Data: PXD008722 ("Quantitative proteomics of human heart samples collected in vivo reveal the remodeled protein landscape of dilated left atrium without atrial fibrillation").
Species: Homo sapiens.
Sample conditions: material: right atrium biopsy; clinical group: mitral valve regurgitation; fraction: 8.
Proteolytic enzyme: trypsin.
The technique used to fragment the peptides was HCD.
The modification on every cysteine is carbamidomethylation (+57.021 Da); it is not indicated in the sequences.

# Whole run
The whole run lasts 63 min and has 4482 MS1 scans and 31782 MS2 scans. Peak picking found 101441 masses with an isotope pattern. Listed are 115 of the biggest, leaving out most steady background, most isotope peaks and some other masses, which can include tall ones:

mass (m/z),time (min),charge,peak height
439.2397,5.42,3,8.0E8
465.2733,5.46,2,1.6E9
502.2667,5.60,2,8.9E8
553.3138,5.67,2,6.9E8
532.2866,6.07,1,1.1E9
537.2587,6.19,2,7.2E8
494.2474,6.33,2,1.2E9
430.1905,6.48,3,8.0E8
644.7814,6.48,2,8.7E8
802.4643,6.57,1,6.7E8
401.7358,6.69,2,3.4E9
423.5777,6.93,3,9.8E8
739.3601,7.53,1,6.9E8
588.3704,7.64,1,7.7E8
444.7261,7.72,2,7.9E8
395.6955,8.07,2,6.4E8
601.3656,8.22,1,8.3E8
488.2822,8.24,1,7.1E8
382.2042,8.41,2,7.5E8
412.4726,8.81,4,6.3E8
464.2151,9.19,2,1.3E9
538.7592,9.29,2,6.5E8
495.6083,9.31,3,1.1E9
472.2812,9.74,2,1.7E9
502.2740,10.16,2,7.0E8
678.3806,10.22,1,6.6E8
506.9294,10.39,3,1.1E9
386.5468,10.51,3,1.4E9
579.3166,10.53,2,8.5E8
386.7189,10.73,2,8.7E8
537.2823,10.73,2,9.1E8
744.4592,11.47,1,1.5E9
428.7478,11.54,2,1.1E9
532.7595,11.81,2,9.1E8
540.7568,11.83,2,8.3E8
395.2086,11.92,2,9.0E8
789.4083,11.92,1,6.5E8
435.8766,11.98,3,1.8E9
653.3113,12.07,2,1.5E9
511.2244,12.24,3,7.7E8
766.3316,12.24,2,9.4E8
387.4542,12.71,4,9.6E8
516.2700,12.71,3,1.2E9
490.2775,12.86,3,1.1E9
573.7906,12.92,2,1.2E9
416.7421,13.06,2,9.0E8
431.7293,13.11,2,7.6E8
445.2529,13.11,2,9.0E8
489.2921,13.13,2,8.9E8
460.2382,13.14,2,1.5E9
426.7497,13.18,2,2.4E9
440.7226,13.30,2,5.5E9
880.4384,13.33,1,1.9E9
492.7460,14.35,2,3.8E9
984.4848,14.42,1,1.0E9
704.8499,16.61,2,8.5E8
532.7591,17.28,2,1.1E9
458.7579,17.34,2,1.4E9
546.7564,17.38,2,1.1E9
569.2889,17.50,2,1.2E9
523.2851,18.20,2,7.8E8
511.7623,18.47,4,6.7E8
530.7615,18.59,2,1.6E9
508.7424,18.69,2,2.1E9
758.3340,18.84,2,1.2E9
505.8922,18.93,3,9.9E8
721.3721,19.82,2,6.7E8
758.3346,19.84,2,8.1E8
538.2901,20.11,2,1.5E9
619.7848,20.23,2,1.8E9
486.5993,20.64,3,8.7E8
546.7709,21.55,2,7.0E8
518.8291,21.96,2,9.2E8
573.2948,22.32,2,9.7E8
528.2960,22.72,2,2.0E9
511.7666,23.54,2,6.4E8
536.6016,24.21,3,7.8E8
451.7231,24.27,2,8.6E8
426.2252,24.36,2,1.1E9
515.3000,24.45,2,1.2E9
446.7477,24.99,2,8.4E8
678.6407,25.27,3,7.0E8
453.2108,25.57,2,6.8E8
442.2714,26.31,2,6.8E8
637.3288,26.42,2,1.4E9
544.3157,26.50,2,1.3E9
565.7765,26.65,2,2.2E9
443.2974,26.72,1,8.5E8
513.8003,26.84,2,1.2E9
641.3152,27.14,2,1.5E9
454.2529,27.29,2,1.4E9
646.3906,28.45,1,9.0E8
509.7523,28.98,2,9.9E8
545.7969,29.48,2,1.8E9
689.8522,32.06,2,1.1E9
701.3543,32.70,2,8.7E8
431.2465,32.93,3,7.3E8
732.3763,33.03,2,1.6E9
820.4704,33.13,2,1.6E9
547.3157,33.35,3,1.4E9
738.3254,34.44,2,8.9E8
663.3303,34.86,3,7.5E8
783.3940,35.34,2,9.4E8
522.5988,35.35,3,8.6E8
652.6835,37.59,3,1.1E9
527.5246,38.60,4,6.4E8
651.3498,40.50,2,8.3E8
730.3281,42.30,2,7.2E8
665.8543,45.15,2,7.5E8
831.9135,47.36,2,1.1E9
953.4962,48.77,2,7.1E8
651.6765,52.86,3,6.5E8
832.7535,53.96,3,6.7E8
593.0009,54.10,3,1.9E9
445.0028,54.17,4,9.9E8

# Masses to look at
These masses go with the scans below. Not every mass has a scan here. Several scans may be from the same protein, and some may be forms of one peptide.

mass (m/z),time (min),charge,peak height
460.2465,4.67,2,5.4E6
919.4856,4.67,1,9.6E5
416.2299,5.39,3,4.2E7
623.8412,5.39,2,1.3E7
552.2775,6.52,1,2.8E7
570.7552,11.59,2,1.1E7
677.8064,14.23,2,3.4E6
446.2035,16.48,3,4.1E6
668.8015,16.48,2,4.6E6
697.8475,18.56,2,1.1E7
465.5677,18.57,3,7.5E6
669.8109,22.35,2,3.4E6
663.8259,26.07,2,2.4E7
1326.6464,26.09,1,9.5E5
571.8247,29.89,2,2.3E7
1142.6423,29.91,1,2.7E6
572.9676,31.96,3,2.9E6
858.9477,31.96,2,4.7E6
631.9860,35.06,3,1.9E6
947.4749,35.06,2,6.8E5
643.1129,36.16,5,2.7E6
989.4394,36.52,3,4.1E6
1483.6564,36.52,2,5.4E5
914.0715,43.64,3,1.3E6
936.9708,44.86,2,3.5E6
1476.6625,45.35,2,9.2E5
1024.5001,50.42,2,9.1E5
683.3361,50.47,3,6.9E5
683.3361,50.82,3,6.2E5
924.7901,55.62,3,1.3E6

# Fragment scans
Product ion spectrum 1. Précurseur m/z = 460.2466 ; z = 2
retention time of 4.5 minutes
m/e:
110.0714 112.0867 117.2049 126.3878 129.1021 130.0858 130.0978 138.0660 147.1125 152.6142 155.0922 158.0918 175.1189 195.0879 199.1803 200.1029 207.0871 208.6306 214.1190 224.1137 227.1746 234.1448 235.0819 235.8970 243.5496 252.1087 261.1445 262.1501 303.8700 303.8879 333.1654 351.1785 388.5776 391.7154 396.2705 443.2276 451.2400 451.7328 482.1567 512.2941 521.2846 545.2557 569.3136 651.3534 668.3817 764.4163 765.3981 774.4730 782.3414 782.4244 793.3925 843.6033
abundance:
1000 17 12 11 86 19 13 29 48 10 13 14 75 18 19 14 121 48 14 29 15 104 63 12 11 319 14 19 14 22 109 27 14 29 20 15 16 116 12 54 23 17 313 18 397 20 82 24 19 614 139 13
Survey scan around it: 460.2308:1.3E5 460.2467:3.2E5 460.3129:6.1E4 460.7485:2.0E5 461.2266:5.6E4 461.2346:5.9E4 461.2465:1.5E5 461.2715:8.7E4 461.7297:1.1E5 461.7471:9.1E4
Peak identities:
110.0714 → imm(H)
112.0867 → imm(R-NH3)
158.0918 → y1-NH3
175.1189 → y1
195.0879 → int. GH
214.1190 → int. NV
224.1137 → a2
235.0819 → b2-NH3
252.1087 → b2
262.1501 → y2
333.1654 → b3-H2O
351.1785 → b3
391.7154 → y7^2
451.2400 → parent-H2O^2
451.7328 → parent-NH3^2
512.2941 → y4
545.2557 → b5
569.3136 → y5
651.3534 → y6-NH3
668.3817 → y6
764.4163 → y7-H2O
765.3981 → y7-NH3
782.4244 → y7
Possible sequences:
- HNVGHLSR [confident, 99%]

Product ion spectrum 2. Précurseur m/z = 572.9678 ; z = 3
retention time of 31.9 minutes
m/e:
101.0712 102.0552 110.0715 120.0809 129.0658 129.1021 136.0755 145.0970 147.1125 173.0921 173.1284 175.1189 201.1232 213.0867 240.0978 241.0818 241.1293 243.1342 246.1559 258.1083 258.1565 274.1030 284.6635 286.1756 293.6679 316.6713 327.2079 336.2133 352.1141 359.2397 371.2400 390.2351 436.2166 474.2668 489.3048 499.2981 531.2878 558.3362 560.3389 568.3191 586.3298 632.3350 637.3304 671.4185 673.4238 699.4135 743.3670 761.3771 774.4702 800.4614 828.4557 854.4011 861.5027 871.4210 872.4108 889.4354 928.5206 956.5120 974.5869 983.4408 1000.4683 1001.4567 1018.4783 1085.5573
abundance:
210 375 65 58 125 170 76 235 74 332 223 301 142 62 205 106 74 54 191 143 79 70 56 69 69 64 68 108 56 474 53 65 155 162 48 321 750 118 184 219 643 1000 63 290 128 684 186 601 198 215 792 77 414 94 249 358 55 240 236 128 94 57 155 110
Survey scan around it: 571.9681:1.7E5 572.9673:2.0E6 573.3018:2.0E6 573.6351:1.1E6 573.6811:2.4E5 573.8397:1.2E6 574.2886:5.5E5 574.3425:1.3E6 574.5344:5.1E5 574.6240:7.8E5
Peak identities:
101.0712 → imm(Q)
102.0552 → imm(E)
173.1284 → int. SL-CO
175.1189 → y1
201.1232 → int. SL
240.0978 → int. EQ-H2O
241.1293 → b2-NH3
243.1342 → int. LE
246.1559 → y2
258.1083 → int. EQ
258.1565 → b2
274.1030 → int. TGD
284.6635 → b5-H2O^2
293.6679 → b5^2
316.6713 → y6^2
359.2397 → y3
371.2400 → b3
436.2166 → y8-H2O^2
474.2668 → y4
499.2981 → b4
531.2878 → y5
558.3362 → a5
568.3191 → b5-H2O
586.3298 → b5
632.3350 → y6
671.4185 → a6
699.4135 → b6
743.3670 → y7-H2O
761.3771 → y7
800.4614 → a7
828.4557 → b7
871.4210 → y8-H2O
872.4108 → y8-NH3
889.4354 → y8
928.5206 → a8
956.5120 → b8
1000.4683 → y9-H2O
1001.4567 → y9-NH3
1018.4783 → y9
1085.5573 → b9
Possible sequences:
- TRLQSLEQETGDIAR [confident, 99%]

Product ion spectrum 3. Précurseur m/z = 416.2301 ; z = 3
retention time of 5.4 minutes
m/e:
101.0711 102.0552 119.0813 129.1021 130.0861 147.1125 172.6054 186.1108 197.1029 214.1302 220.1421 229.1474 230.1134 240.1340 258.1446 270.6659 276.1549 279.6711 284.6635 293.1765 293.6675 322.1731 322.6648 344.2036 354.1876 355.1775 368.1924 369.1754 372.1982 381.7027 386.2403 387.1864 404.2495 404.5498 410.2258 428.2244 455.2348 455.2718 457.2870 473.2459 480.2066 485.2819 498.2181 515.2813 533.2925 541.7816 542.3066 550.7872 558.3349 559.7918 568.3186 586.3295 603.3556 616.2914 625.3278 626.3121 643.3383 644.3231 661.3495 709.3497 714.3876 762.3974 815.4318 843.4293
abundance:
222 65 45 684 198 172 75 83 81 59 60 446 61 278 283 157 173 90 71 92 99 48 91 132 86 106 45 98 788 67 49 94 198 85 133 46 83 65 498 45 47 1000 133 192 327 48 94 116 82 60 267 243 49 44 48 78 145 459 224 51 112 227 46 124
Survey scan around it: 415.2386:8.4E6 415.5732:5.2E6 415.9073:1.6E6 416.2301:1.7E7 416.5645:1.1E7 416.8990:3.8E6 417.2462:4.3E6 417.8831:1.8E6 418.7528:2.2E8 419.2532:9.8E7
Peak identities:
101.0711 → imm(Q)
102.0552 → imm(E)
129.1021 → y1-H2O
130.0861 → y1-NH3
147.1125 → y1
197.1029 → b2-NH3
214.1302 → b2
230.1134 → int. TQ
258.1446 → y2-H2O
276.1549 → y2
284.6635 → b6-H2O^2
293.6675 → b6^2
322.1731 → y5-H2O^2
322.6648 → y5-NH3^2
344.2036 → a4
354.1876 → b4-H2O
369.1754 → int. EKE-H2O
372.1982 → b4
381.7027 → y6^2
386.2403 → y3-H2O
387.1864 → int. EKE
404.2495 → y3
410.2258 → parent-H2O^3
457.2870 → a5
473.2459 → y8-NH3^2
485.2819 → b5
515.2813 → y4-H2O
533.2925 → y4
541.7816 → b10-H2O^2
550.7872 → b10^2
558.3349 → a6
568.3186 → b6-H2O
586.3295 → b6
643.3383 → y5-H2O
644.3231 → y5-NH3
661.3495 → y5
714.3876 → b7
762.3974 → y6
815.4318 → a8
843.4293 → b8
Possible sequences:
- GRASLTQEKEK [confident, 99%]

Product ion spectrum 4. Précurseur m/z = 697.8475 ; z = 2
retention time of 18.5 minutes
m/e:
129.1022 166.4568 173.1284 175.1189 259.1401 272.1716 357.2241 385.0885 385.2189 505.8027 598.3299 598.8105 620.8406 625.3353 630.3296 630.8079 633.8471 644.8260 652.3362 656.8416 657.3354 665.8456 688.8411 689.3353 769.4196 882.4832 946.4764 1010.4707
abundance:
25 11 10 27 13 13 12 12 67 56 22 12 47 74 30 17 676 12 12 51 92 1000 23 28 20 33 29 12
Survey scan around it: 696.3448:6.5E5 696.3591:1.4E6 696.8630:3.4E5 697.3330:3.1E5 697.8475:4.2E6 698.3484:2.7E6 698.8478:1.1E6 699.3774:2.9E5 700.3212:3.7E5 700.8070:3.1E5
Peak identities:
175.1189 → y1
259.1401 → y2-NH3
357.2241 → a3
385.2189 → b3
665.8456 → parent-CH4SO^2
688.8411 → parent-H2O^2
689.3353 → parent-NH3^2
946.4764 → y8-CH4SO
1010.4707 → y8
Possible sequences:
- RLDLM(+15.99)M(+15.99)NVNTR [tentative, 60%]

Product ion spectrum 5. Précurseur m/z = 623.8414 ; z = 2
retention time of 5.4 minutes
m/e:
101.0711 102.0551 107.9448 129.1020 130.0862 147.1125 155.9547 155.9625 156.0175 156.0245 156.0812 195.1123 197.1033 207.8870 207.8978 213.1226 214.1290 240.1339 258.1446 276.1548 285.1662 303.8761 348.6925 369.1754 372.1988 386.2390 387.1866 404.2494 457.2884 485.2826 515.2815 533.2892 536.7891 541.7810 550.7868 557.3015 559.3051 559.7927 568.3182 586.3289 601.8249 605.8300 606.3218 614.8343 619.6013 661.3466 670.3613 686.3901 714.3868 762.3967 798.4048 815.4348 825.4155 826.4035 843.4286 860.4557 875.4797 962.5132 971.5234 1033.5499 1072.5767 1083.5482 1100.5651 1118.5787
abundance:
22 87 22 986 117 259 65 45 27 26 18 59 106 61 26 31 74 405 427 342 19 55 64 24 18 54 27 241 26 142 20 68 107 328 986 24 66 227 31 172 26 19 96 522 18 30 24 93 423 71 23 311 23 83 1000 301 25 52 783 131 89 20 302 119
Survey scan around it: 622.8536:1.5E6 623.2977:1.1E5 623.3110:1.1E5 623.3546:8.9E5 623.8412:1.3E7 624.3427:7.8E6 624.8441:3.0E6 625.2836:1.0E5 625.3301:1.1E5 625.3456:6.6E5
Same neutral mass as scan 3, in a different charge state and at about the same time. Shared peaks include scan 3's b8, b10^2, y1, y2, y3, y4, y5 and y6.
Peak identities:
101.0711 → imm(Q)
102.0551 → imm(E)
129.1020 → y1-H2O
130.0862 → y1-NH3
147.1125 → y1
197.1033 → b2-NH3
214.1290 → b2
258.1446 → y2-H2O
276.1548 → y2
285.1662 → b3
348.6925 → b7-H2O^2
369.1754 → int. EKE-H2O
372.1988 → b4
386.2390 → y3-H2O
387.1866 → int. EKE
404.2494 → y3
457.2884 → a5
485.2826 → b5
515.2815 → y4-H2O
533.2892 → y4
541.7810 → b10-H2O^2
550.7868 → b10^2
568.3182 → b6-H2O
586.3289 → b6
614.8343 → parent-H2O^2
661.3466 → y5
686.3901 → a7
714.3868 → b7
762.3967 → y6
815.4348 → a8
825.4155 → b8-H2O
826.4035 → b8-NH3
843.4286 → b8
875.4797 → y7
962.5132 → y8
971.5234 → b9
1033.5499 → y9
1072.5767 → a10
1083.5482 → b10-NH3
1100.5651 → b10
Possible sequences:
- GRASLTQEKEK [confident, 99%]

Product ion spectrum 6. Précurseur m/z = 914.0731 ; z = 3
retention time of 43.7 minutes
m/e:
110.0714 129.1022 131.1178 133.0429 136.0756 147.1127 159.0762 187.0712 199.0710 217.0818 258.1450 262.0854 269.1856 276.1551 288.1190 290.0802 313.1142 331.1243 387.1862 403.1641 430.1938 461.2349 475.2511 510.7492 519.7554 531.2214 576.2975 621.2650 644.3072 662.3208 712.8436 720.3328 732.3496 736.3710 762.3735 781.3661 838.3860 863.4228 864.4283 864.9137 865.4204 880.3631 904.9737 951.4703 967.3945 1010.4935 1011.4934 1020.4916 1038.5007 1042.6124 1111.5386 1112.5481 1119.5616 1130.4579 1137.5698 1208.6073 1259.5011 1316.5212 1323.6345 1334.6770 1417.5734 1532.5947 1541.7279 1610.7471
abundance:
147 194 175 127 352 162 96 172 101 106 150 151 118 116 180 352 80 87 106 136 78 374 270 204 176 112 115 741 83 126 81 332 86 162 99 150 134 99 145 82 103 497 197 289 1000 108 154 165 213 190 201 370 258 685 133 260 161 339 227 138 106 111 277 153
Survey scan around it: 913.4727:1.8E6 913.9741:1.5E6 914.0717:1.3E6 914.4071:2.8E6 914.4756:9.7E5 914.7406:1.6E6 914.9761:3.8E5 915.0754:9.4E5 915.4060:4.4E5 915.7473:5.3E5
Peak identities:
110.0714 → imm(H)
129.1022 → y1-H2O
133.0429 → a1
136.0756 → imm(Y)
147.1127 → y1
159.0762 → int. TG
187.0712 → int. AD
199.0710 → int. DT-H2O
217.0818 → int. DT
258.1450 → y2-H2O
262.0854 → a2
276.1551 → y2
288.1190 → int. ADT
290.0802 → b2
387.1862 → y3-NH3
403.1641 → b3
461.2349 → y4
510.7492 → b9-H2O^2
519.7554 → b9^2
531.2214 → b4
621.2650 → y5
644.3072 → b5
662.3208 → b12^2
712.8436 → b13^2
720.3328 → y6
732.3496 → b14-H2O^2
781.3661 → b6
838.3860 → b7
880.3631 → y7
951.4703 → b8
967.3945 → y8
1020.4916 → b9-H2O
1038.5007 → b9
1119.5616 → b10-H2O
1130.4579 → y9
1137.5698 → b10
1208.6073 → b11
1259.5011 → y10
1316.5212 → y11
1323.6345 → b12
1417.5734 → y12
1532.5947 → y13
1610.7471 → b15
Possible sequences:
- CELQIHGLSVADTGEYSCVCGQEK [confident, 99%]

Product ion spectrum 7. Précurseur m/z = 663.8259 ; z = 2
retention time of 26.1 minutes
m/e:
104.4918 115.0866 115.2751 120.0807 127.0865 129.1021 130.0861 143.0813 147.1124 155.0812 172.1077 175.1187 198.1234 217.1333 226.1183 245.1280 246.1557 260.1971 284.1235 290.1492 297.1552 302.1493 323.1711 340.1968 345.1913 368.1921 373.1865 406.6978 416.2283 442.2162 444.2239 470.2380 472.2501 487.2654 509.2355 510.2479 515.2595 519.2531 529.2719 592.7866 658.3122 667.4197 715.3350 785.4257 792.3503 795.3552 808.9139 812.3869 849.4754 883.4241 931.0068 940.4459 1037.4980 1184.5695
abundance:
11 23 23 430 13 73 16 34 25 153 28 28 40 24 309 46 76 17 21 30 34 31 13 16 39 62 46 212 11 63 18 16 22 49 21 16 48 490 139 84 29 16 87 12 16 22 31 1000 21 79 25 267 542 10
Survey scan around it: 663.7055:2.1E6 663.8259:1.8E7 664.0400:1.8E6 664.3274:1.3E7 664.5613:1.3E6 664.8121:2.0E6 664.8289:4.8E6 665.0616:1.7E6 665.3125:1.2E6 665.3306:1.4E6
Peak identities:
115.0866 → a2
120.0807 → imm(F)
127.0865 → int. PG-CO
143.0813 → b2
155.0812 → int. PG
175.1187 → y1
217.1333 → int. FP-CO
226.1183 → int. PGA
245.1280 → int. FP
246.1557 → y2
284.1235 → int. PGE
290.1492 → b3
302.1493 → int. FPG
323.1711 → int. PGAP
373.1865 → int. AFPG
406.6978 → y8^2
416.2283 → a5
442.2162 → y9^2
444.2239 → b5
472.2501 → y4
487.2654 → a6
509.2355 → int. PGAPGE
510.2479 → y11-H2O^2
515.2595 → b6
519.2531 → y11^2
529.2719 → y5
592.7866 → y12^2
658.3122 → y6
715.3350 → y7
795.3552 → y8-NH3
812.3869 → y8
883.4241 → y9
940.4459 → y10
1037.4980 → y11
1184.5695 → y12
Possible sequences:
- AAFPGAPGEGPEAR [confident, 99%]

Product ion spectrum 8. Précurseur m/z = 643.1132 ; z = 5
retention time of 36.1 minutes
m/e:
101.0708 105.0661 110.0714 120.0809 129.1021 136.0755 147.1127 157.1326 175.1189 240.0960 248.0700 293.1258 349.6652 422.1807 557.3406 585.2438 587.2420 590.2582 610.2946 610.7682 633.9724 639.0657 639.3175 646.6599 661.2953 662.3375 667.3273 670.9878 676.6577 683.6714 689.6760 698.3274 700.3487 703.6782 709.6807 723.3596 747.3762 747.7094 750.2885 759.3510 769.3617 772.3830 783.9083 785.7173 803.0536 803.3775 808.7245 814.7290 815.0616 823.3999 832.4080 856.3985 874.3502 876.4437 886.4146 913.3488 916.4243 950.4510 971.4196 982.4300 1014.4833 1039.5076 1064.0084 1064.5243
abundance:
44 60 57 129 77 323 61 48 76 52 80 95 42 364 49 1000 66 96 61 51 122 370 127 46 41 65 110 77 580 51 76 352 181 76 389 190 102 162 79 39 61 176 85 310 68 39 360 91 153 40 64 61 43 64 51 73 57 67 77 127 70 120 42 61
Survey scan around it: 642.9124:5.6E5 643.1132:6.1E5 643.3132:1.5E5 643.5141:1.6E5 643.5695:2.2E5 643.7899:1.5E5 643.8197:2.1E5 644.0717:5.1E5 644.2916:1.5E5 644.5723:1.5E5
Peak identities:
101.0708 → imm(Q)
110.0714 → imm(H)
136.0755 → imm(Y)
175.1189 → y1
248.0700 → int. SC
293.1258 → y4^2
349.6652 → y5^2
422.1807 → y3
585.2438 → y4
610.2946 → b17^3
610.7682 → b11^2
633.9724 → b18^3
661.2953 → b12^2
676.6577 → b19^3
698.3274 → y5
709.6807 → b20^3
747.3762 → b21^3
747.7094 → b21^3 iso1
759.3510 → b14-H2O^2
769.3617 → y6
785.7173 → b22^3
814.7290 → b23^3
815.0616 → b23^3 iso1
856.3985 → y7
950.4510 → b18^2
971.4196 → y8
982.4300 → b9
1014.4833 → b19^2
1064.0084 → b20^2
1064.5243 → y19^2
Possible sequences:
- RHETASQGDTHTLTVHGAQVLDSAIYSCR as its M+1 isotope [confident, 99%]

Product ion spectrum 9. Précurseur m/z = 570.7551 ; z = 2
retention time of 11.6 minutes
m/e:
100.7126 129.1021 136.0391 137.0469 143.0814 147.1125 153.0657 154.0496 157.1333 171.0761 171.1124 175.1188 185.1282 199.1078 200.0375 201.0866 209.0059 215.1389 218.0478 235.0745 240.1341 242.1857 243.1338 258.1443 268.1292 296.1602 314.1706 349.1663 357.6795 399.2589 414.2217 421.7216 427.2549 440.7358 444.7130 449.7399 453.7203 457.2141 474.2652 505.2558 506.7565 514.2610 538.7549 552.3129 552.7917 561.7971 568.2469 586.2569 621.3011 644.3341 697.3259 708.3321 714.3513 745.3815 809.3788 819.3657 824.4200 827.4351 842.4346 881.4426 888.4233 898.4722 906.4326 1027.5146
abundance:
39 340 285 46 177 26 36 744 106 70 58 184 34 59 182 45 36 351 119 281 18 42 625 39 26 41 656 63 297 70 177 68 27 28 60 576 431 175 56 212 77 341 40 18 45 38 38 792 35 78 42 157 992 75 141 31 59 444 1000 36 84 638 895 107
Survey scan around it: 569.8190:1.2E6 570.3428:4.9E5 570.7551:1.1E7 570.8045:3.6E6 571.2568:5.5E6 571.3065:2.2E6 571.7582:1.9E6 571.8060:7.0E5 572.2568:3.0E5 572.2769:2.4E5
Peak identities:
171.0761 → b2-CH4SO
175.1188 → y1
235.0745 → b2
268.1292 → b3-CH4SO
421.7216 → y8-CH4SO^2
444.7130 → y8-H2O^2
453.7203 → y8^2
474.2652 → y4
538.7549 → parent-CH4SO^2
621.3011 → y5
644.3341 → y6-CH4SO
708.3321 → y6
745.3815 → y7-CH4SO
809.3788 → y7
842.4346 → y8-CH4SO
888.4233 → y8-H2O
906.4326 → y8
Possible sequences:
- SM(+15.99)PTSM(+15.99)ALDR [confident, 99%]

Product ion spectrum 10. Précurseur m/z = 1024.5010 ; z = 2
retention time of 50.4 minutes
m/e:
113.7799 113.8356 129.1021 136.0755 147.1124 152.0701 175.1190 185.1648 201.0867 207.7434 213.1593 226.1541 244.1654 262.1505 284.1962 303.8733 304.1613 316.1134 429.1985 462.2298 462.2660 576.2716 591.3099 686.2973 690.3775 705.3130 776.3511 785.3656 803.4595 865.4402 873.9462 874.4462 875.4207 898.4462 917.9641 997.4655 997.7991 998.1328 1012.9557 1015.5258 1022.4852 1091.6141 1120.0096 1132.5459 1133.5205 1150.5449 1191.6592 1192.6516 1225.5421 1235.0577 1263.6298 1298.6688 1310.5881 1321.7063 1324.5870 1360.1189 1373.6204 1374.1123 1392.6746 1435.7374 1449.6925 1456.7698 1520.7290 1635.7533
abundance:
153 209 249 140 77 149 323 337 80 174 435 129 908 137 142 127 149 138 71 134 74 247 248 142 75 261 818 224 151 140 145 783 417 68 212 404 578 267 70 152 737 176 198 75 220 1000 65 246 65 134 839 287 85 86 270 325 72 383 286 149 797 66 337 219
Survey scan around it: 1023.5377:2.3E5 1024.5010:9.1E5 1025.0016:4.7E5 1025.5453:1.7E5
Peak identities:
175.1190 → y1
185.1648 → a2
201.0867 → int. AE
213.1593 → b2
262.1505 → y2
284.1962 → b3
316.1134 → int. AED
429.1985 → int. LAED
462.2298 → y4
576.2716 → y5
705.3130 → y6
776.3511 → y7
785.3656 → b8
875.4207 → y8
898.4462 → b9
1022.4852 → y9
1133.5205 → y10-NH3
1150.5449 → y10
1263.6298 → y11
1392.6746 → y12
1449.6925 → y13
1520.7290 → y14
1635.7533 → y15
Possible sequences:
- VLAEDAGEIQFVAENAESR [confident, 99%]

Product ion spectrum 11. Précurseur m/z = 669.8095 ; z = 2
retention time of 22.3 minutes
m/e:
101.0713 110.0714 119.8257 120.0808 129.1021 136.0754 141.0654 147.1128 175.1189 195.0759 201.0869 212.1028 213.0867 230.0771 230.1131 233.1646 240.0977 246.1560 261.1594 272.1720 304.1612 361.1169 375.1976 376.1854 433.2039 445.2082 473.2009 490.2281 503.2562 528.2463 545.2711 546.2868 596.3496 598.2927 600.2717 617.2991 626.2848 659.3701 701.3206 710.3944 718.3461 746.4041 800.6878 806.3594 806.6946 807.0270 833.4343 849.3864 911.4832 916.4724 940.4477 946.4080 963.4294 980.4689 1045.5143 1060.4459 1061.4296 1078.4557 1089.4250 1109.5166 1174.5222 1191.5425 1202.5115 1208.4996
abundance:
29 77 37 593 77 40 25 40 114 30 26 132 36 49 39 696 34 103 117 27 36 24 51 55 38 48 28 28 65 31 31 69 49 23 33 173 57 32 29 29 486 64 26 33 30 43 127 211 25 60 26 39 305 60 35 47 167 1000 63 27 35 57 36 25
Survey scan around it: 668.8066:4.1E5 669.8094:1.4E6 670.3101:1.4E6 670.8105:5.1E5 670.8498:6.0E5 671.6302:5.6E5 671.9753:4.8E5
Peak identities:
101.0713 → imm(Q)
120.0808 → imm(F)
175.1189 → y1
201.0869 → int. EA
230.0771 → int. DN
233.1646 → a2
246.1560 → y2
261.1594 → b2
361.1169 → int. DNM
375.1976 → y3
376.1854 → b3
473.2009 → b4-NH3
490.2281 → b4
503.2562 → y4
600.2717 → y5-NH3
617.2991 → y5
701.3206 → y6-NH3
718.3461 → y6
849.3864 → y7
946.4080 → b8-H2O
963.4294 → y8
1060.4459 → y9-H2O
1061.4296 → y9-NH3
1078.4557 → y9
1174.5222 → y10-NH3
1191.5425 → y10
Possible sequences:
- FIDNMTNQEAR [confident, 99%]

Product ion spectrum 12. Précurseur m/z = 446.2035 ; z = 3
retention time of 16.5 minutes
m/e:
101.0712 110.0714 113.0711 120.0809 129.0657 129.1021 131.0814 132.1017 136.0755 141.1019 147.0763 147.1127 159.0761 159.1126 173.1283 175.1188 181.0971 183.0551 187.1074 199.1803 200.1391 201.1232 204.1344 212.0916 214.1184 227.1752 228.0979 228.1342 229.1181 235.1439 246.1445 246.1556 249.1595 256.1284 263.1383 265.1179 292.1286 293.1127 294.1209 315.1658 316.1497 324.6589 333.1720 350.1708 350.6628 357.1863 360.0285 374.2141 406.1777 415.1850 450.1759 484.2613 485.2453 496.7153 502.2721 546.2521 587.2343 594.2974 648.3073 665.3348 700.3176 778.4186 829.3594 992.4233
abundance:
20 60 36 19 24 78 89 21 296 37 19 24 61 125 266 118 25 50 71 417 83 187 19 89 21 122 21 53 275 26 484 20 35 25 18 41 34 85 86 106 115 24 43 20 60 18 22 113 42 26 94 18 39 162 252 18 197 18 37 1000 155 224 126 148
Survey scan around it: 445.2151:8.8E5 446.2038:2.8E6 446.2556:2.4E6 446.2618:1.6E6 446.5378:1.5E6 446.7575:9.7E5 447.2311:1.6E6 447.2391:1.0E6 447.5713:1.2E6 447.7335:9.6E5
Peak identities:
110.0714 → imm(H)
131.0814 → a2
136.0755 → imm(Y)
159.0761 → b2
175.1188 → y1
228.0979 → b3-H2O
294.1209 → y4^2
350.1708 → int. SVY
350.6628 → y5^2
406.1777 → y6-H2O^2
415.1850 → y6^2
450.1759 → y3
496.7153 → y7^2
546.2521 → y8^2
587.2343 → y4
700.3176 → y5
829.3594 → y6
992.4233 → y7
Possible sequences:
- ASSVYEIHCDR [confident, 99%]

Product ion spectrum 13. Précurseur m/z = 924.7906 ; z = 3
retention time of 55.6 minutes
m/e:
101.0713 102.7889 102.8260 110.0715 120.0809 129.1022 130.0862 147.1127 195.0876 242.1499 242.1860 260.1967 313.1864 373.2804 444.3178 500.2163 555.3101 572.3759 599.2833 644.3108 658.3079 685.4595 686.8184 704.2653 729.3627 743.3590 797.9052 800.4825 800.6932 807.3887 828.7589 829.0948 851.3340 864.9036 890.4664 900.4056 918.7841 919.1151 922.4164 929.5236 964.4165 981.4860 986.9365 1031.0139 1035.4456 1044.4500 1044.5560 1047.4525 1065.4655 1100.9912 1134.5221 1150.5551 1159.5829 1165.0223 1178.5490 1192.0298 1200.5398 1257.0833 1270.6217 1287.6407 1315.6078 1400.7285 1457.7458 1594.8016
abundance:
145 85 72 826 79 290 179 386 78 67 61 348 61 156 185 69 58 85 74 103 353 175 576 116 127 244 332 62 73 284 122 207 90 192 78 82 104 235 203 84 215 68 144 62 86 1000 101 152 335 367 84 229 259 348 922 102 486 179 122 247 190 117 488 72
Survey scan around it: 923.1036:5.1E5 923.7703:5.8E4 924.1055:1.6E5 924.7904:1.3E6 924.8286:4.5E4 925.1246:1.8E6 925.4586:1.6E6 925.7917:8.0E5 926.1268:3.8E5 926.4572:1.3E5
Peak identities:
101.0713 → imm(Q)
110.0715 → imm(H)
120.0809 → imm(F)
129.1022 → y1-H2O
130.0862 → y1-NH3
147.1127 → y1
195.0876 → int. HG
242.1499 → int. LQ
242.1860 → y2-H2O
260.1967 → y2
313.1864 → int. LQA
373.2804 → y3
444.3178 → y4
572.3759 → y5
658.3079 → b11^2
685.4595 → y6
686.8184 → b12^2
704.2653 → b6
743.3590 → b13^2
797.9052 → y14^2
800.4825 → y7
807.3887 → b14^2
828.7589 → y22^3
829.0948 → y22^3 iso1
851.3340 → b7
864.9036 → b15^2
918.7841 → parent-H2O^3
919.1151 → parent-NH3^3
922.4164 → b16^2
929.5236 → y8
964.4165 → b8
986.9365 → b17^2
1035.4456 → b18-H2O^2
1044.4500 → b18^2
1044.5560 → y9
1047.4525 → b9-H2O
1065.4655 → b9
1100.9912 → b19^2
1150.5551 → a10
1159.5829 → y10
1165.0223 → b20^2
1178.5490 → b10
1192.0298 → b21-NH3^2
1200.5398 → b21^2
1257.0833 → b22^2
1270.6217 → y11-NH3
1287.6407 → y11
1315.6078 → b11
1400.7285 → y12
1457.7458 → y13
1594.8016 → y14
Possible sequences:
- (+42.01)-MDSGRDFLTLHGLQDDEDLQALLK [confident, 99%]

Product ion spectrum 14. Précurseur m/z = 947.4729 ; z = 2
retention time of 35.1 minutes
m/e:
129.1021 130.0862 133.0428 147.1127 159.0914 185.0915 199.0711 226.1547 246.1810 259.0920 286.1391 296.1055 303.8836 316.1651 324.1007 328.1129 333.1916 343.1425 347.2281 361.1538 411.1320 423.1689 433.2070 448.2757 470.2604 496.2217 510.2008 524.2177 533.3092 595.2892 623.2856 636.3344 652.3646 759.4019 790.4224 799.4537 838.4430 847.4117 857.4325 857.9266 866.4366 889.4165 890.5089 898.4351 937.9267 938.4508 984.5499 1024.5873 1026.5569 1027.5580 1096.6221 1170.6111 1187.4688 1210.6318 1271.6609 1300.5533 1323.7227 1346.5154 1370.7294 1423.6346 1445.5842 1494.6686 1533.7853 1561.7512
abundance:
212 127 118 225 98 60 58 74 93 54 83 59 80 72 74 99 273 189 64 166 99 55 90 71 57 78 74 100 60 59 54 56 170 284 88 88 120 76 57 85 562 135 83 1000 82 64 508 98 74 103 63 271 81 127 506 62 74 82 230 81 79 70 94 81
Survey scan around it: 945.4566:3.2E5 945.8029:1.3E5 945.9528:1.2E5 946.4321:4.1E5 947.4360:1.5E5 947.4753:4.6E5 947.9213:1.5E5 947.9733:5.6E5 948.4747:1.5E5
Peak identities:
129.1021 → y1-H2O
130.0862 → y1-NH3
133.0428 → imm(C(cam))
147.1127 → y1
159.0914 → imm(W)
226.1547 → int. PK
296.1055 → int. CY-CO
316.1651 → y2-NH3
324.1007 → int. CY
333.1916 → y2
343.1425 → b3-H2O
361.1538 → b3
411.1320 → int. SCY
423.1689 → int. CYV
496.2217 → a4
510.2008 → int. SCYV
524.2177 → b4
533.3092 → y4
595.2892 → a5
623.2856 → b5
636.3344 → y11^2
652.3646 → int. PKPETV
759.4019 → y6
847.4117 → y14^2
984.5499 → y8
1170.6111 → y10
1271.6609 → y11
1370.7294 → y12
1533.7853 → y13
1561.7512 → b14
Possible sequences:
- LSCYVTGEPKPETVWK [confident, 99%]

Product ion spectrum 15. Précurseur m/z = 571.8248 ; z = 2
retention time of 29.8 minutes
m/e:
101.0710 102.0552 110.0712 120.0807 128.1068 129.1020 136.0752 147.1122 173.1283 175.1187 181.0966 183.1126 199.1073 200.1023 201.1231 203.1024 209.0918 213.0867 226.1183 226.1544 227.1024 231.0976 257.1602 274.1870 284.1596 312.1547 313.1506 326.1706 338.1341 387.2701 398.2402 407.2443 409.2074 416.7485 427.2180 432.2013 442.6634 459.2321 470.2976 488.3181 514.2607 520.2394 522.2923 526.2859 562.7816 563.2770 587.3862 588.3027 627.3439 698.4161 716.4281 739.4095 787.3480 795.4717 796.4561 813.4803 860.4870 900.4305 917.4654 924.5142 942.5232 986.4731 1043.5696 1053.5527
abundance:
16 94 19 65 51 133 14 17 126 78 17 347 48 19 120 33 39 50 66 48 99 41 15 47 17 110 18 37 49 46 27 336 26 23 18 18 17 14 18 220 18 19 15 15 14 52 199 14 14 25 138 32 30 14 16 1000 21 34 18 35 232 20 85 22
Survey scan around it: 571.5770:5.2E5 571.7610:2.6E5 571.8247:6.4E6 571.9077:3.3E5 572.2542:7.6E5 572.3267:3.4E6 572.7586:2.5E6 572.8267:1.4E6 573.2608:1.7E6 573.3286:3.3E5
Peak identities:
102.0552 → imm(E)
173.1283 → a2
175.1187 → y1
183.1126 → b2-H2O
199.1073 → int. EP-CO
201.1231 → b2
203.1024 → int. TE-CO
209.0918 → int. EP-H2O
213.0867 → int. TE-H2O
227.1024 → int. EP
231.0976 → int. TE
257.1602 → y2-NH3
274.1870 → y2
312.1547 → b3-H2O
326.1706 → int. PEV
387.2701 → y3
398.2402 → y7-H2O^2
407.2443 → y7^2
409.2074 → b4-H2O
427.2180 → b4
488.3181 → y4
522.2923 → y9^2
587.3862 → y5
698.4161 → y6-H2O
716.4281 → y6
795.4717 → y7-H2O
796.4561 → y7-NH3
813.4803 → y7
924.5142 → y8-H2O
942.5232 → y8
1043.5696 → y9
Possible sequences:
- VTEPEVTIVR [confident, 99%]

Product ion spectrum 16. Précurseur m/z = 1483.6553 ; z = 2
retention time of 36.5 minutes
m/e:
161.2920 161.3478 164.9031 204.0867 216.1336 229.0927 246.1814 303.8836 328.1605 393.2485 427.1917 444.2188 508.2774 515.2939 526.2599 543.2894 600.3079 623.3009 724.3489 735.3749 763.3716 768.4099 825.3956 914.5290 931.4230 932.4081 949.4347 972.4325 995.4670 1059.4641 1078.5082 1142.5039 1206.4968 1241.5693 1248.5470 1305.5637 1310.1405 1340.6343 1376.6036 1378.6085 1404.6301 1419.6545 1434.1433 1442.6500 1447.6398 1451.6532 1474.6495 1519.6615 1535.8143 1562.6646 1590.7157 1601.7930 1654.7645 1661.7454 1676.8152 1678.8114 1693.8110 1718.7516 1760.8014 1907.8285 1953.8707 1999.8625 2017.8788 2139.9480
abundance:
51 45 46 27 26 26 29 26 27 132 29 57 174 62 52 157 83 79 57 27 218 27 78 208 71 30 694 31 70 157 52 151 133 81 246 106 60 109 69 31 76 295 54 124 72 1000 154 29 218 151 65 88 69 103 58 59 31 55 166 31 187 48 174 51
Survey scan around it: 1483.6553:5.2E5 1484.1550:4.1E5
Peak identities:
216.1336 → b2
229.0927 → int. GGN
246.1814 → y2
328.1605 → int. GGNV
393.2485 → y3
427.1917 → b5-NH3
444.2188 → b5
508.2774 → y4
515.2939 → a6
526.2599 → b6-NH3
543.2894 → b6
600.3079 → b7
623.3009 → y5
724.3489 → y6
735.3749 → a8
763.3716 → b8
825.3956 → y7
931.4230 → b10-H2O
932.4081 → b10-NH3
949.4347 → b10
972.4325 → y8
995.4670 → y9-CH4SO
1059.4641 → y9
1142.5039 → y10-CH4SO
1206.4968 → y10
1241.5693 → y11-CH4SO
1248.5470 → b13
1305.5637 → y11
1340.6343 → y12-CH4SO
1376.6036 → b14
1404.6301 → y12
1419.6545 → a15
1447.6398 → b15
1451.6532 → parent-CH4SO^2
1474.6495 → parent-H2O^2
1519.6615 → y13
1562.6646 → b16
1654.7645 → y15-CH4SO
1661.7454 → b17
1718.7516 → y15
1760.8014 → b18
1907.8285 → b19
1953.8707 → y18-CH4SO
1999.8625 → y18-H2O
2017.8788 → y18
Possible sequences:
- SKGGNVGYGEPSDQADVVM(+15.99)SM(+15.99)TTDDFVK [confident, 99%]

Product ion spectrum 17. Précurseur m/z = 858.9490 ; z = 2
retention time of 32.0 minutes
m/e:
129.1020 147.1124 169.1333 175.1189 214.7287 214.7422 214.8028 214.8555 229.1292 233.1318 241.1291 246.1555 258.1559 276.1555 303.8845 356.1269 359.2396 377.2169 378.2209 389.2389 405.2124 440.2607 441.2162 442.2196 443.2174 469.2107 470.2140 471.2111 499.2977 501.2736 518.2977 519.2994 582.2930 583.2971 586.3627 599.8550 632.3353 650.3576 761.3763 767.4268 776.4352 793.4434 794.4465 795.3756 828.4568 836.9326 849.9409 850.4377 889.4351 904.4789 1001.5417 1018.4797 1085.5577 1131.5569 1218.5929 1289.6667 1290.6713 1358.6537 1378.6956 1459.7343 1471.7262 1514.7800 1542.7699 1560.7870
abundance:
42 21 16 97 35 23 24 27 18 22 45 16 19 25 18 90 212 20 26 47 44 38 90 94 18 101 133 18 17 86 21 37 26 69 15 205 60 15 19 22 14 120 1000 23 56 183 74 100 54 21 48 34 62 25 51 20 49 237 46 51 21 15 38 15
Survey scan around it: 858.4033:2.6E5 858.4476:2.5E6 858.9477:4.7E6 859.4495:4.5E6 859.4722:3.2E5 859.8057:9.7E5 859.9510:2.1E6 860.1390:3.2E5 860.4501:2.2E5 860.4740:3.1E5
Same neutral mass as scan 2, in a different charge state and at about the same time. Shared peaks include that scan's b9, y1, y2, y3, y6, y7, y8 and y9.
Peak identities:
175.1189 → y1
229.1292 → y2-NH3
241.1291 → b2-NH3
246.1555 → y2
258.1559 → b2
359.2396 → y3
499.2977 → b4
632.3353 → y6
761.3763 → y7
828.4568 → b7
849.9409 → parent-H2O^2
850.4377 → parent-NH3^2
889.4351 → y8
1018.4797 → y9
1085.5577 → b9
1131.5569 → y10
1218.5929 → y11
1358.6537 → b12
1459.7343 → y13
1471.7262 → b13
1514.7800 → a14
1542.7699 → b14
Possible sequences:
- TRLQSLEQETGDIAR [confident, 99%]

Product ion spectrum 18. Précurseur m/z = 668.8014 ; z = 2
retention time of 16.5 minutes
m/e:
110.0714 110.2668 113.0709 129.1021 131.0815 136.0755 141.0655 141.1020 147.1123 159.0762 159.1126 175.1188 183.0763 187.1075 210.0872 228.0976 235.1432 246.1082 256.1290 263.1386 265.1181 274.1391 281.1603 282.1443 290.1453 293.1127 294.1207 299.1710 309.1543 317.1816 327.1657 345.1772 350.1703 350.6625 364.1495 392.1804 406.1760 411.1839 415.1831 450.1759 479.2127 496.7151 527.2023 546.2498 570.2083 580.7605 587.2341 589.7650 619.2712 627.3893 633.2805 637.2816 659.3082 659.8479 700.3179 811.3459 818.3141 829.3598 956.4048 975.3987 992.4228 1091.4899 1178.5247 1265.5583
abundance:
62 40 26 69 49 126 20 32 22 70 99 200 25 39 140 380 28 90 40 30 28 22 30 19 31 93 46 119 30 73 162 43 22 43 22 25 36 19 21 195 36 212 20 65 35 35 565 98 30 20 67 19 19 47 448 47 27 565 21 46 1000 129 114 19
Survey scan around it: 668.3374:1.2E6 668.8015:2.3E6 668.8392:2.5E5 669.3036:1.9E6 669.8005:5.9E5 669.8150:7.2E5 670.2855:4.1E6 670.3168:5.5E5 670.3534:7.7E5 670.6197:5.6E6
Same neutral mass as scan 12, at another charge and at about the same time. Shared peaks include scan 12's y4, y5, y5^2, y6, y6^2, y7, y7^2 and y8^2.
Peak identities:
110.0714 → imm(H)
131.0815 → a2
136.0755 → imm(Y)
141.0655 → b2-H2O
159.0762 → b2
159.1126 → int. SV-CO
175.1188 → y1
187.1075 → int. SV
228.0976 → b3-H2O
235.1432 → int. VY-CO
246.1082 → b3
256.1290 → int. SSV-H2O
263.1386 → int. VY
265.1181 → int. YE-CO
274.1391 → int. SSV
290.1453 → y2
293.1127 → int. YE
317.1816 → a4
327.1657 → b4-H2O
345.1772 → b4
350.1703 → int. SVY
350.6625 → y5^2
392.1804 → int. VYE
406.1760 → y6-H2O^2
415.1831 → y6^2
450.1759 → y3
479.2127 → int. SVYE
496.7151 → y7^2
546.2498 → y8^2
570.2083 → y4-NH3
580.7605 → y9-H2O^2
587.2341 → y4
589.7650 → y9^2
619.2712 → b6-H2O
633.2805 → y10^2
637.2816 → b6
700.3179 → y5
811.3459 → y6-H2O
829.3598 → y6
975.3987 → y7-NH3
992.4228 → y7
1091.4899 → y8
1178.5247 → y9
1265.5583 → y10
Possible sequences:
- ASSVYEIHCDR [confident, 99%]

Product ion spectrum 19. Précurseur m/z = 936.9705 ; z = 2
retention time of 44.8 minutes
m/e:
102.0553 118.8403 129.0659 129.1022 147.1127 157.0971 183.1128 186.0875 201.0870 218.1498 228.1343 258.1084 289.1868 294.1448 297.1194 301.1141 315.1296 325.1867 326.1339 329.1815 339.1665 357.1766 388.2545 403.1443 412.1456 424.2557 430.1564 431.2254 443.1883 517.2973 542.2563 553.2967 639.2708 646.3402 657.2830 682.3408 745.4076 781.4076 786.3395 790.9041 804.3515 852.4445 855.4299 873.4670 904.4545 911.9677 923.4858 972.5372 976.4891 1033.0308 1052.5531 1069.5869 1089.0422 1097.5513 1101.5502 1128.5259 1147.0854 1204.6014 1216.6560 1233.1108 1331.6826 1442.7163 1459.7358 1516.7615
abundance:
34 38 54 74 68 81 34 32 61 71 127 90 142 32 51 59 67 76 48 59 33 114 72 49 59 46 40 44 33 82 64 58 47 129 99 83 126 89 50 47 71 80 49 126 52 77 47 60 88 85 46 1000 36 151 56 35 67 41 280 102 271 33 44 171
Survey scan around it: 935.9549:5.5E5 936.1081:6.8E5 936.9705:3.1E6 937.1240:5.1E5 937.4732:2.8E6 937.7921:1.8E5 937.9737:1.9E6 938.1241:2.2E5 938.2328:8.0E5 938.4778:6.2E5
Peak identities:
102.0553 → imm(E)
129.0659 → int. GA
129.1022 → a2
147.1127 → y1
157.0971 → b2
186.0875 → int. GQ
201.0870 → int. AE
218.1498 → y2
228.1343 → b3
258.1084 → int. GAE
289.1868 → y3
297.1194 → int. EGQ-H2O
301.1141 → int. GQD
315.1296 → int. EGQ
325.1867 → int. PVQ
329.1815 → a4
339.1665 → b4-H2O
357.1766 → b4
388.2545 → y4
424.2557 → int. PVQV
430.1564 → int. EGQD
517.2973 → y5
542.2563 → b6
553.2967 → int. PVQVE
639.2708 → b7-H2O
646.3402 → y6
657.2830 → b7
682.3408 → int. PVQVEE
745.4076 → y7
786.3395 → b8-H2O
804.3515 → b8
873.4670 → y8
972.5372 → y9
1052.5531 → y10-NH3
1069.5869 → y10
1128.5259 → b11
1216.6560 → y11
1331.6826 → y12
1442.7163 → y13-NH3
1459.7358 → y13
1516.7615 → y14
Possible sequences:
- VGAEGQDFPVQVEEVAAK [confident, 99%]

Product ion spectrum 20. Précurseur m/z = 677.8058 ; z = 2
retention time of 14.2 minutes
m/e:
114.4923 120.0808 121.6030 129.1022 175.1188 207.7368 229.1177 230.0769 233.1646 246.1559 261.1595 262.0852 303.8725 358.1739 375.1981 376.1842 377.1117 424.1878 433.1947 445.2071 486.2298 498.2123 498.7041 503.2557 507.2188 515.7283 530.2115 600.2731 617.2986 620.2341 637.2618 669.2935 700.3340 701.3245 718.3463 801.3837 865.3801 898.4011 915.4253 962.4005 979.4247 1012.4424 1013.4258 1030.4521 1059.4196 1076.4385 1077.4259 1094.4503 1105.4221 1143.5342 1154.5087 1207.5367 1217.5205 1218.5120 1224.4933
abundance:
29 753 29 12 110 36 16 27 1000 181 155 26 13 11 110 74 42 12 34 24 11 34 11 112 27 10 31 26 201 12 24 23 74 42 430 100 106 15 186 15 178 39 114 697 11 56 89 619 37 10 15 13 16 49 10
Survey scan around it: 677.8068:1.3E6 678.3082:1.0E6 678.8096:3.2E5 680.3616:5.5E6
Against scan 11, the neutral mass is about 15.99 Da heavier. The peaks in common include that scan's b2, b3, y1, y2, y3, y4, y5 and y6. Shifted by that mass: that scan's y7 to 865.3801, y8 to 979.4247, y9 to 1094.4503, y10 to 1207.5367.
Peak identities:
120.0808 → imm(F)
175.1188 → y1
229.1177 → int. ID
230.0769 → int. DN
233.1646 → a2
246.1559 → y2
261.1595 → b2
262.0852 → int. NM(+15.99)
358.1739 → b3-H2O
375.1981 → y3
376.1842 → b3
377.1117 → int. DNM(+15.99)
424.1878 → y7-H2O^2
433.1947 → y7^2
486.2298 → y4-NH3
503.2557 → y4
600.2731 → y5-NH3
617.2986 → y5
620.2341 → b5-NH3
637.2618 → b5
669.2935 → parent-NH3^2
700.3340 → y6-H2O
701.3245 → y6-NH3
718.3463 → y6
801.3837 → y7-CH4SO
865.3801 → y7
915.4253 → y8-CH4SO
962.4005 → b8-H2O
979.4247 → y8
1030.4521 → y9-CH4SO
1076.4385 → y9-H2O
1077.4259 → y9-NH3
1094.4503 → y9
1143.5342 → y10-CH4SO
1207.5367 → y10
Possible sequences:
- FIDNM(+15.99)TNQEAR [confident, 99%]

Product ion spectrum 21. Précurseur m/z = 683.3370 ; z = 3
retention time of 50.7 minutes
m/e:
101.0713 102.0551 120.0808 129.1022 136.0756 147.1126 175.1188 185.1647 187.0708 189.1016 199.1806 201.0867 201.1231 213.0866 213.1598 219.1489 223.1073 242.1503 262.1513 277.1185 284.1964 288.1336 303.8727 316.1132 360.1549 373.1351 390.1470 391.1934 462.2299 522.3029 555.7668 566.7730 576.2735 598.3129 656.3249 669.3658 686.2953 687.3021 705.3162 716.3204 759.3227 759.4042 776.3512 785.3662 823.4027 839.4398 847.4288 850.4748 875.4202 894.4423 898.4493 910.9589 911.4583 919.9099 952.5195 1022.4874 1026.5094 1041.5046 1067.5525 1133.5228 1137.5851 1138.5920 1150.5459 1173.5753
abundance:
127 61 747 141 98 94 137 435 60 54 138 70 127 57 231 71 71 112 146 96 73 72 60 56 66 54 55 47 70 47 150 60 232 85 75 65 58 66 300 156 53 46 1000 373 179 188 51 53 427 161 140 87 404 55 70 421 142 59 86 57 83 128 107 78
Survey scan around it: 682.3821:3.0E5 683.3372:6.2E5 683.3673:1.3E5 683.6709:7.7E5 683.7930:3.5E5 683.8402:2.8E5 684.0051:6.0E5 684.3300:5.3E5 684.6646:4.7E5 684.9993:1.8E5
Same neutral mass as scan 10, at another charge and at about the same time. Shared peaks include scan 10's y2, y4, y5, y6, y7, y8, y9 and y10.
Peak identities:
101.0713 → imm(Q)
102.0551 → imm(E)
120.0808 → imm(F)
175.1188 → y1
185.1647 → a2
187.0708 → int. DA
201.0867 → int. AE
213.1598 → b2
223.1073 → y4-NH3^2
242.1503 → int. IQ
262.1513 → y2
284.1964 → b3
316.1132 → int. AED
373.1351 → int. EDAG
391.1934 → y3
462.2299 → y4
566.7730 → y10-H2O^2
576.2735 → y5
656.3249 → b7
687.3021 → y6-H2O
705.3162 → y6
759.3227 → y7-NH3
776.3512 → y7
785.3662 → b8
875.4202 → y8
898.4493 → b9
1022.4874 → y9
1026.5094 → b10
1133.5228 → y10-NH3
1150.5459 → y10
1173.5753 → b11
Possible sequences:
- VLAEDAGEIQFVAENAESR [confident, 99%]

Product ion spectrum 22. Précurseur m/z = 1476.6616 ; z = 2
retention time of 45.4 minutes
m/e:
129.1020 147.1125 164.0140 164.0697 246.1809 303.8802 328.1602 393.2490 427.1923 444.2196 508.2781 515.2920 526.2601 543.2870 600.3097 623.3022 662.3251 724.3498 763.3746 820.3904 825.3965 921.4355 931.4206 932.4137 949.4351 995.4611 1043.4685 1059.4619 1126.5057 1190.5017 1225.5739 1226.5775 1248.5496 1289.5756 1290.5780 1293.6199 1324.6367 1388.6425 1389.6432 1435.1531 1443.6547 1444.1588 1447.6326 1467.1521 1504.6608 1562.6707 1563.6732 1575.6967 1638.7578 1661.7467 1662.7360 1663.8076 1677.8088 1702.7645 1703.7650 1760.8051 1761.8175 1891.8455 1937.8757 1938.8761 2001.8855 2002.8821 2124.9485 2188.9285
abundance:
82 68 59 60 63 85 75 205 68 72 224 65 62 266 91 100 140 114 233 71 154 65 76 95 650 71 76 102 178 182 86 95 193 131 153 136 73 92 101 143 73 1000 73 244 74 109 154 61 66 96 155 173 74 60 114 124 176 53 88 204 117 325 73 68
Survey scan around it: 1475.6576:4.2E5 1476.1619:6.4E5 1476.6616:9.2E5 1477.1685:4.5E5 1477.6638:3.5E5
Peak identities:
129.1020 → y1-H2O
147.1125 → y1
246.1809 → y2
328.1602 → int. GGNV
393.2490 → y3
427.1923 → b5-NH3
444.2196 → b5
508.2781 → y4
515.2920 → a6
526.2601 → b6-NH3
543.2870 → b6
600.3097 → b7
623.3022 → y5
724.3498 → y6
763.3746 → b8
820.3904 → b9
825.3965 → y7
921.4355 → a10
931.4206 → b10-H2O
932.4137 → b10-NH3
949.4351 → b10
995.4611 → y9-CH4SO
1059.4619 → y9
1126.5057 → y10-CH4SO
1190.5017 → y10
1225.5739 → y11-CH4SO
1226.5775 → y11-CH4SO iso1
1248.5496 → b13
1289.5756 → y11
1290.5780 → y11 iso1
1324.6367 → y12-CH4SO
1388.6425 → y12
1389.6432 → y12 iso1
1443.6547 → parent-CH4SO^2
1444.1588 → parent-CH4SO^2 iso1
1447.6326 → b15
1467.1521 → parent-NH3^2
1562.6707 → b16
1563.6732 → b16 iso1
1638.7578 → y15-CH4SO
1661.7467 → b17
1662.7360 → b17 iso1
1702.7645 → y15
1703.7650 → y15 iso1
1760.8051 → b18
1761.8175 → b18 iso1
1891.8455 → b19
1937.8757 → y18-CH4SO
1938.8761 → y18-CH4SO iso1
2001.8855 → y18
2002.8821 → y18 iso1
Possible sequences:
- SKGGNVGYGEPSDQADVVMSM(+15.99)TTDDFVK as its M+2 isotope [fairly confident, 95%]
- SKGGNVGYGEPSDQADVVM(+15.99)SMTTDDFVK as its M+2 isotope [doubtful, 5%]
The doubt is over which residue is modified.

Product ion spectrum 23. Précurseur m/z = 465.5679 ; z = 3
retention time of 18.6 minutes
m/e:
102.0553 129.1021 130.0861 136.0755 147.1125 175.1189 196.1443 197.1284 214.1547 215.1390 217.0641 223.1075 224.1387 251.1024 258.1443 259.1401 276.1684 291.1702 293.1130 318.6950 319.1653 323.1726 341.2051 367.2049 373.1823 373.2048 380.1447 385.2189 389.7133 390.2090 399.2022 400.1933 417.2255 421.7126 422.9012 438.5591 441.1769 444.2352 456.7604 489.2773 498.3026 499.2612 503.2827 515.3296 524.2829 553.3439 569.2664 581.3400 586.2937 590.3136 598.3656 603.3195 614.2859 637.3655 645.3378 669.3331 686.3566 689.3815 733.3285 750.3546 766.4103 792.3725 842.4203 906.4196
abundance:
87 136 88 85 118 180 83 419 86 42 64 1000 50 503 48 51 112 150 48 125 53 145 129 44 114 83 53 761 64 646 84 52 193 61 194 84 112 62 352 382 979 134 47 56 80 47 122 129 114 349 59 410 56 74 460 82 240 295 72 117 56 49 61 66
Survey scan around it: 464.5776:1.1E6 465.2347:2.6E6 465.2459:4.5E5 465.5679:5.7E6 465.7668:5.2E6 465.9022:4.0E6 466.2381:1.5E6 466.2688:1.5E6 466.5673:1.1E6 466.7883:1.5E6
Peak identities:
175.1189 → y1
259.1401 → y2-NH3
276.1684 → y2
323.1726 → b5^2
367.2049 → b3-H2O
373.1823 → y3-NH3
385.2189 → b3
390.2090 → y3
444.2352 → parent-CH4SO^3
489.2773 → y4
498.3026 → b4
581.3400 → b5-CH4SO
586.2937 → y5-NH3
603.3195 → y5
645.3378 → b5
686.3566 → y6-CH4SO
733.3285 → y6-NH3
750.3546 → y6
792.3725 → b6
842.4203 → b7-CH4SO
906.4196 → b7
Possible sequences:
- RLDLM(+15.99)M(+15.99)NVNTR [confident, 99%]

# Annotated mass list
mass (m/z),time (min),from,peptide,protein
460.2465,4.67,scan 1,HNVGHLSR,PLCD1
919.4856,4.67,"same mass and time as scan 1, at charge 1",HNVGHLSR,PLCD1
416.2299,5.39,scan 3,GRASLTQEKEK,ME1
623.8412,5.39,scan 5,GRASLTQEKEK,ME1
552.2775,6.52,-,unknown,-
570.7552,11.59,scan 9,SM(+15.99)PTSM(+15.99)ALDR,PGM5
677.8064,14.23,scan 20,FIDNM(+15.99)TNQEAR,a variant or close relative of OBSCN
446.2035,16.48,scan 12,ASSVYEIHCDR,OBSCN
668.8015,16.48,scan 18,ASSVYEIHCDR,OBSCN
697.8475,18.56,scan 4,RLDLM(+15.99)M(+15.99)NVNTR (uncertain),"HSDL2, if the peptide is right"
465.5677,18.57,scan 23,RLDLM(+15.99)M(+15.99)NVNTR,HSDL2
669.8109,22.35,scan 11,FIDNMTNQEAR,a variant or close relative of OBSCN
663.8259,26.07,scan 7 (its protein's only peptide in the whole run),AAFPGAPGEGPEAR,MAPT (rests on one peptide)
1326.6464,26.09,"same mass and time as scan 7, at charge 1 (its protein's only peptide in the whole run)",AAFPGAPGEGPEAR,MAPT (rests on one peptide)
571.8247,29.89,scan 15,VTEPEVTIVR,OBSCN
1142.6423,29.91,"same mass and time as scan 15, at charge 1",VTEPEVTIVR,OBSCN
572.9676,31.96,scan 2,TRLQSLEQETGDIAR,OBSCN
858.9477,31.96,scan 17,TRLQSLEQETGDIAR,OBSCN
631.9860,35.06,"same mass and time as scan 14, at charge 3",LSCYVTGEPKPETVWK,OBSCN
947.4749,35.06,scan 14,LSCYVTGEPKPETVWK,OBSCN
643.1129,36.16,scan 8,RHETASQGDTHTLTVHGAQVLDSAIYSCR as its M+1 isotope,OBSCN
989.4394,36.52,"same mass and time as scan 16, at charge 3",SKGGNVGYGEPSDQADVVM(+15.99)SM(+15.99)TTDDFVK,HSDL2
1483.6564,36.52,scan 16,SKGGNVGYGEPSDQADVVM(+15.99)SM(+15.99)TTDDFVK,HSDL2
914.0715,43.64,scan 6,CELQIHGLSVADTGEYSCVCGQEK,a variant or close relative of OBSCN
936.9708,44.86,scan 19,VGAEGQDFPVQVEEVAAK,OBSCN
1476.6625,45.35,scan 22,SKGGNVGYGEPSDQADVVMSM(+15.99)TTDDFVK as its M+2 isotope (site uncertain),HSDL2
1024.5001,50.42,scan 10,VLAEDAGEIQFVAENAESR,OBSCN
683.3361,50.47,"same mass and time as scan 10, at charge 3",VLAEDAGEIQFVAENAESR,OBSCN
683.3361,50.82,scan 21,VLAEDAGEIQFVAENAESR,OBSCN
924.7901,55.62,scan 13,(+42.01)-MDSGRDFLTLHGLQDDEDLQALLK,PLCD1

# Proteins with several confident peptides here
- Scans 1 and 13: 2 peptides of 1-phosphatidylinositol 4,5-bisphosphate phosphodiesterase delta-1 (PLCD1, P51178). These scans cover residues 1-24 and 542-549 of its 756 residues.
- Scans 2, 6, 8, 10, 11, 12, 14, 15, 17, 18, 19, 20 and 21: 9 peptides of Obscurin (OBSCN, Q5VST9) or of its close relatives.
- Scans 16, 22 and 23: 2 peptides of Hydroxysteroid dehydrogenase-like protein 2 (HSDL2, Q6YN16). These scans cover residues 117-127 and 351-378 of its 418 residues. Scan 4 may belong here too.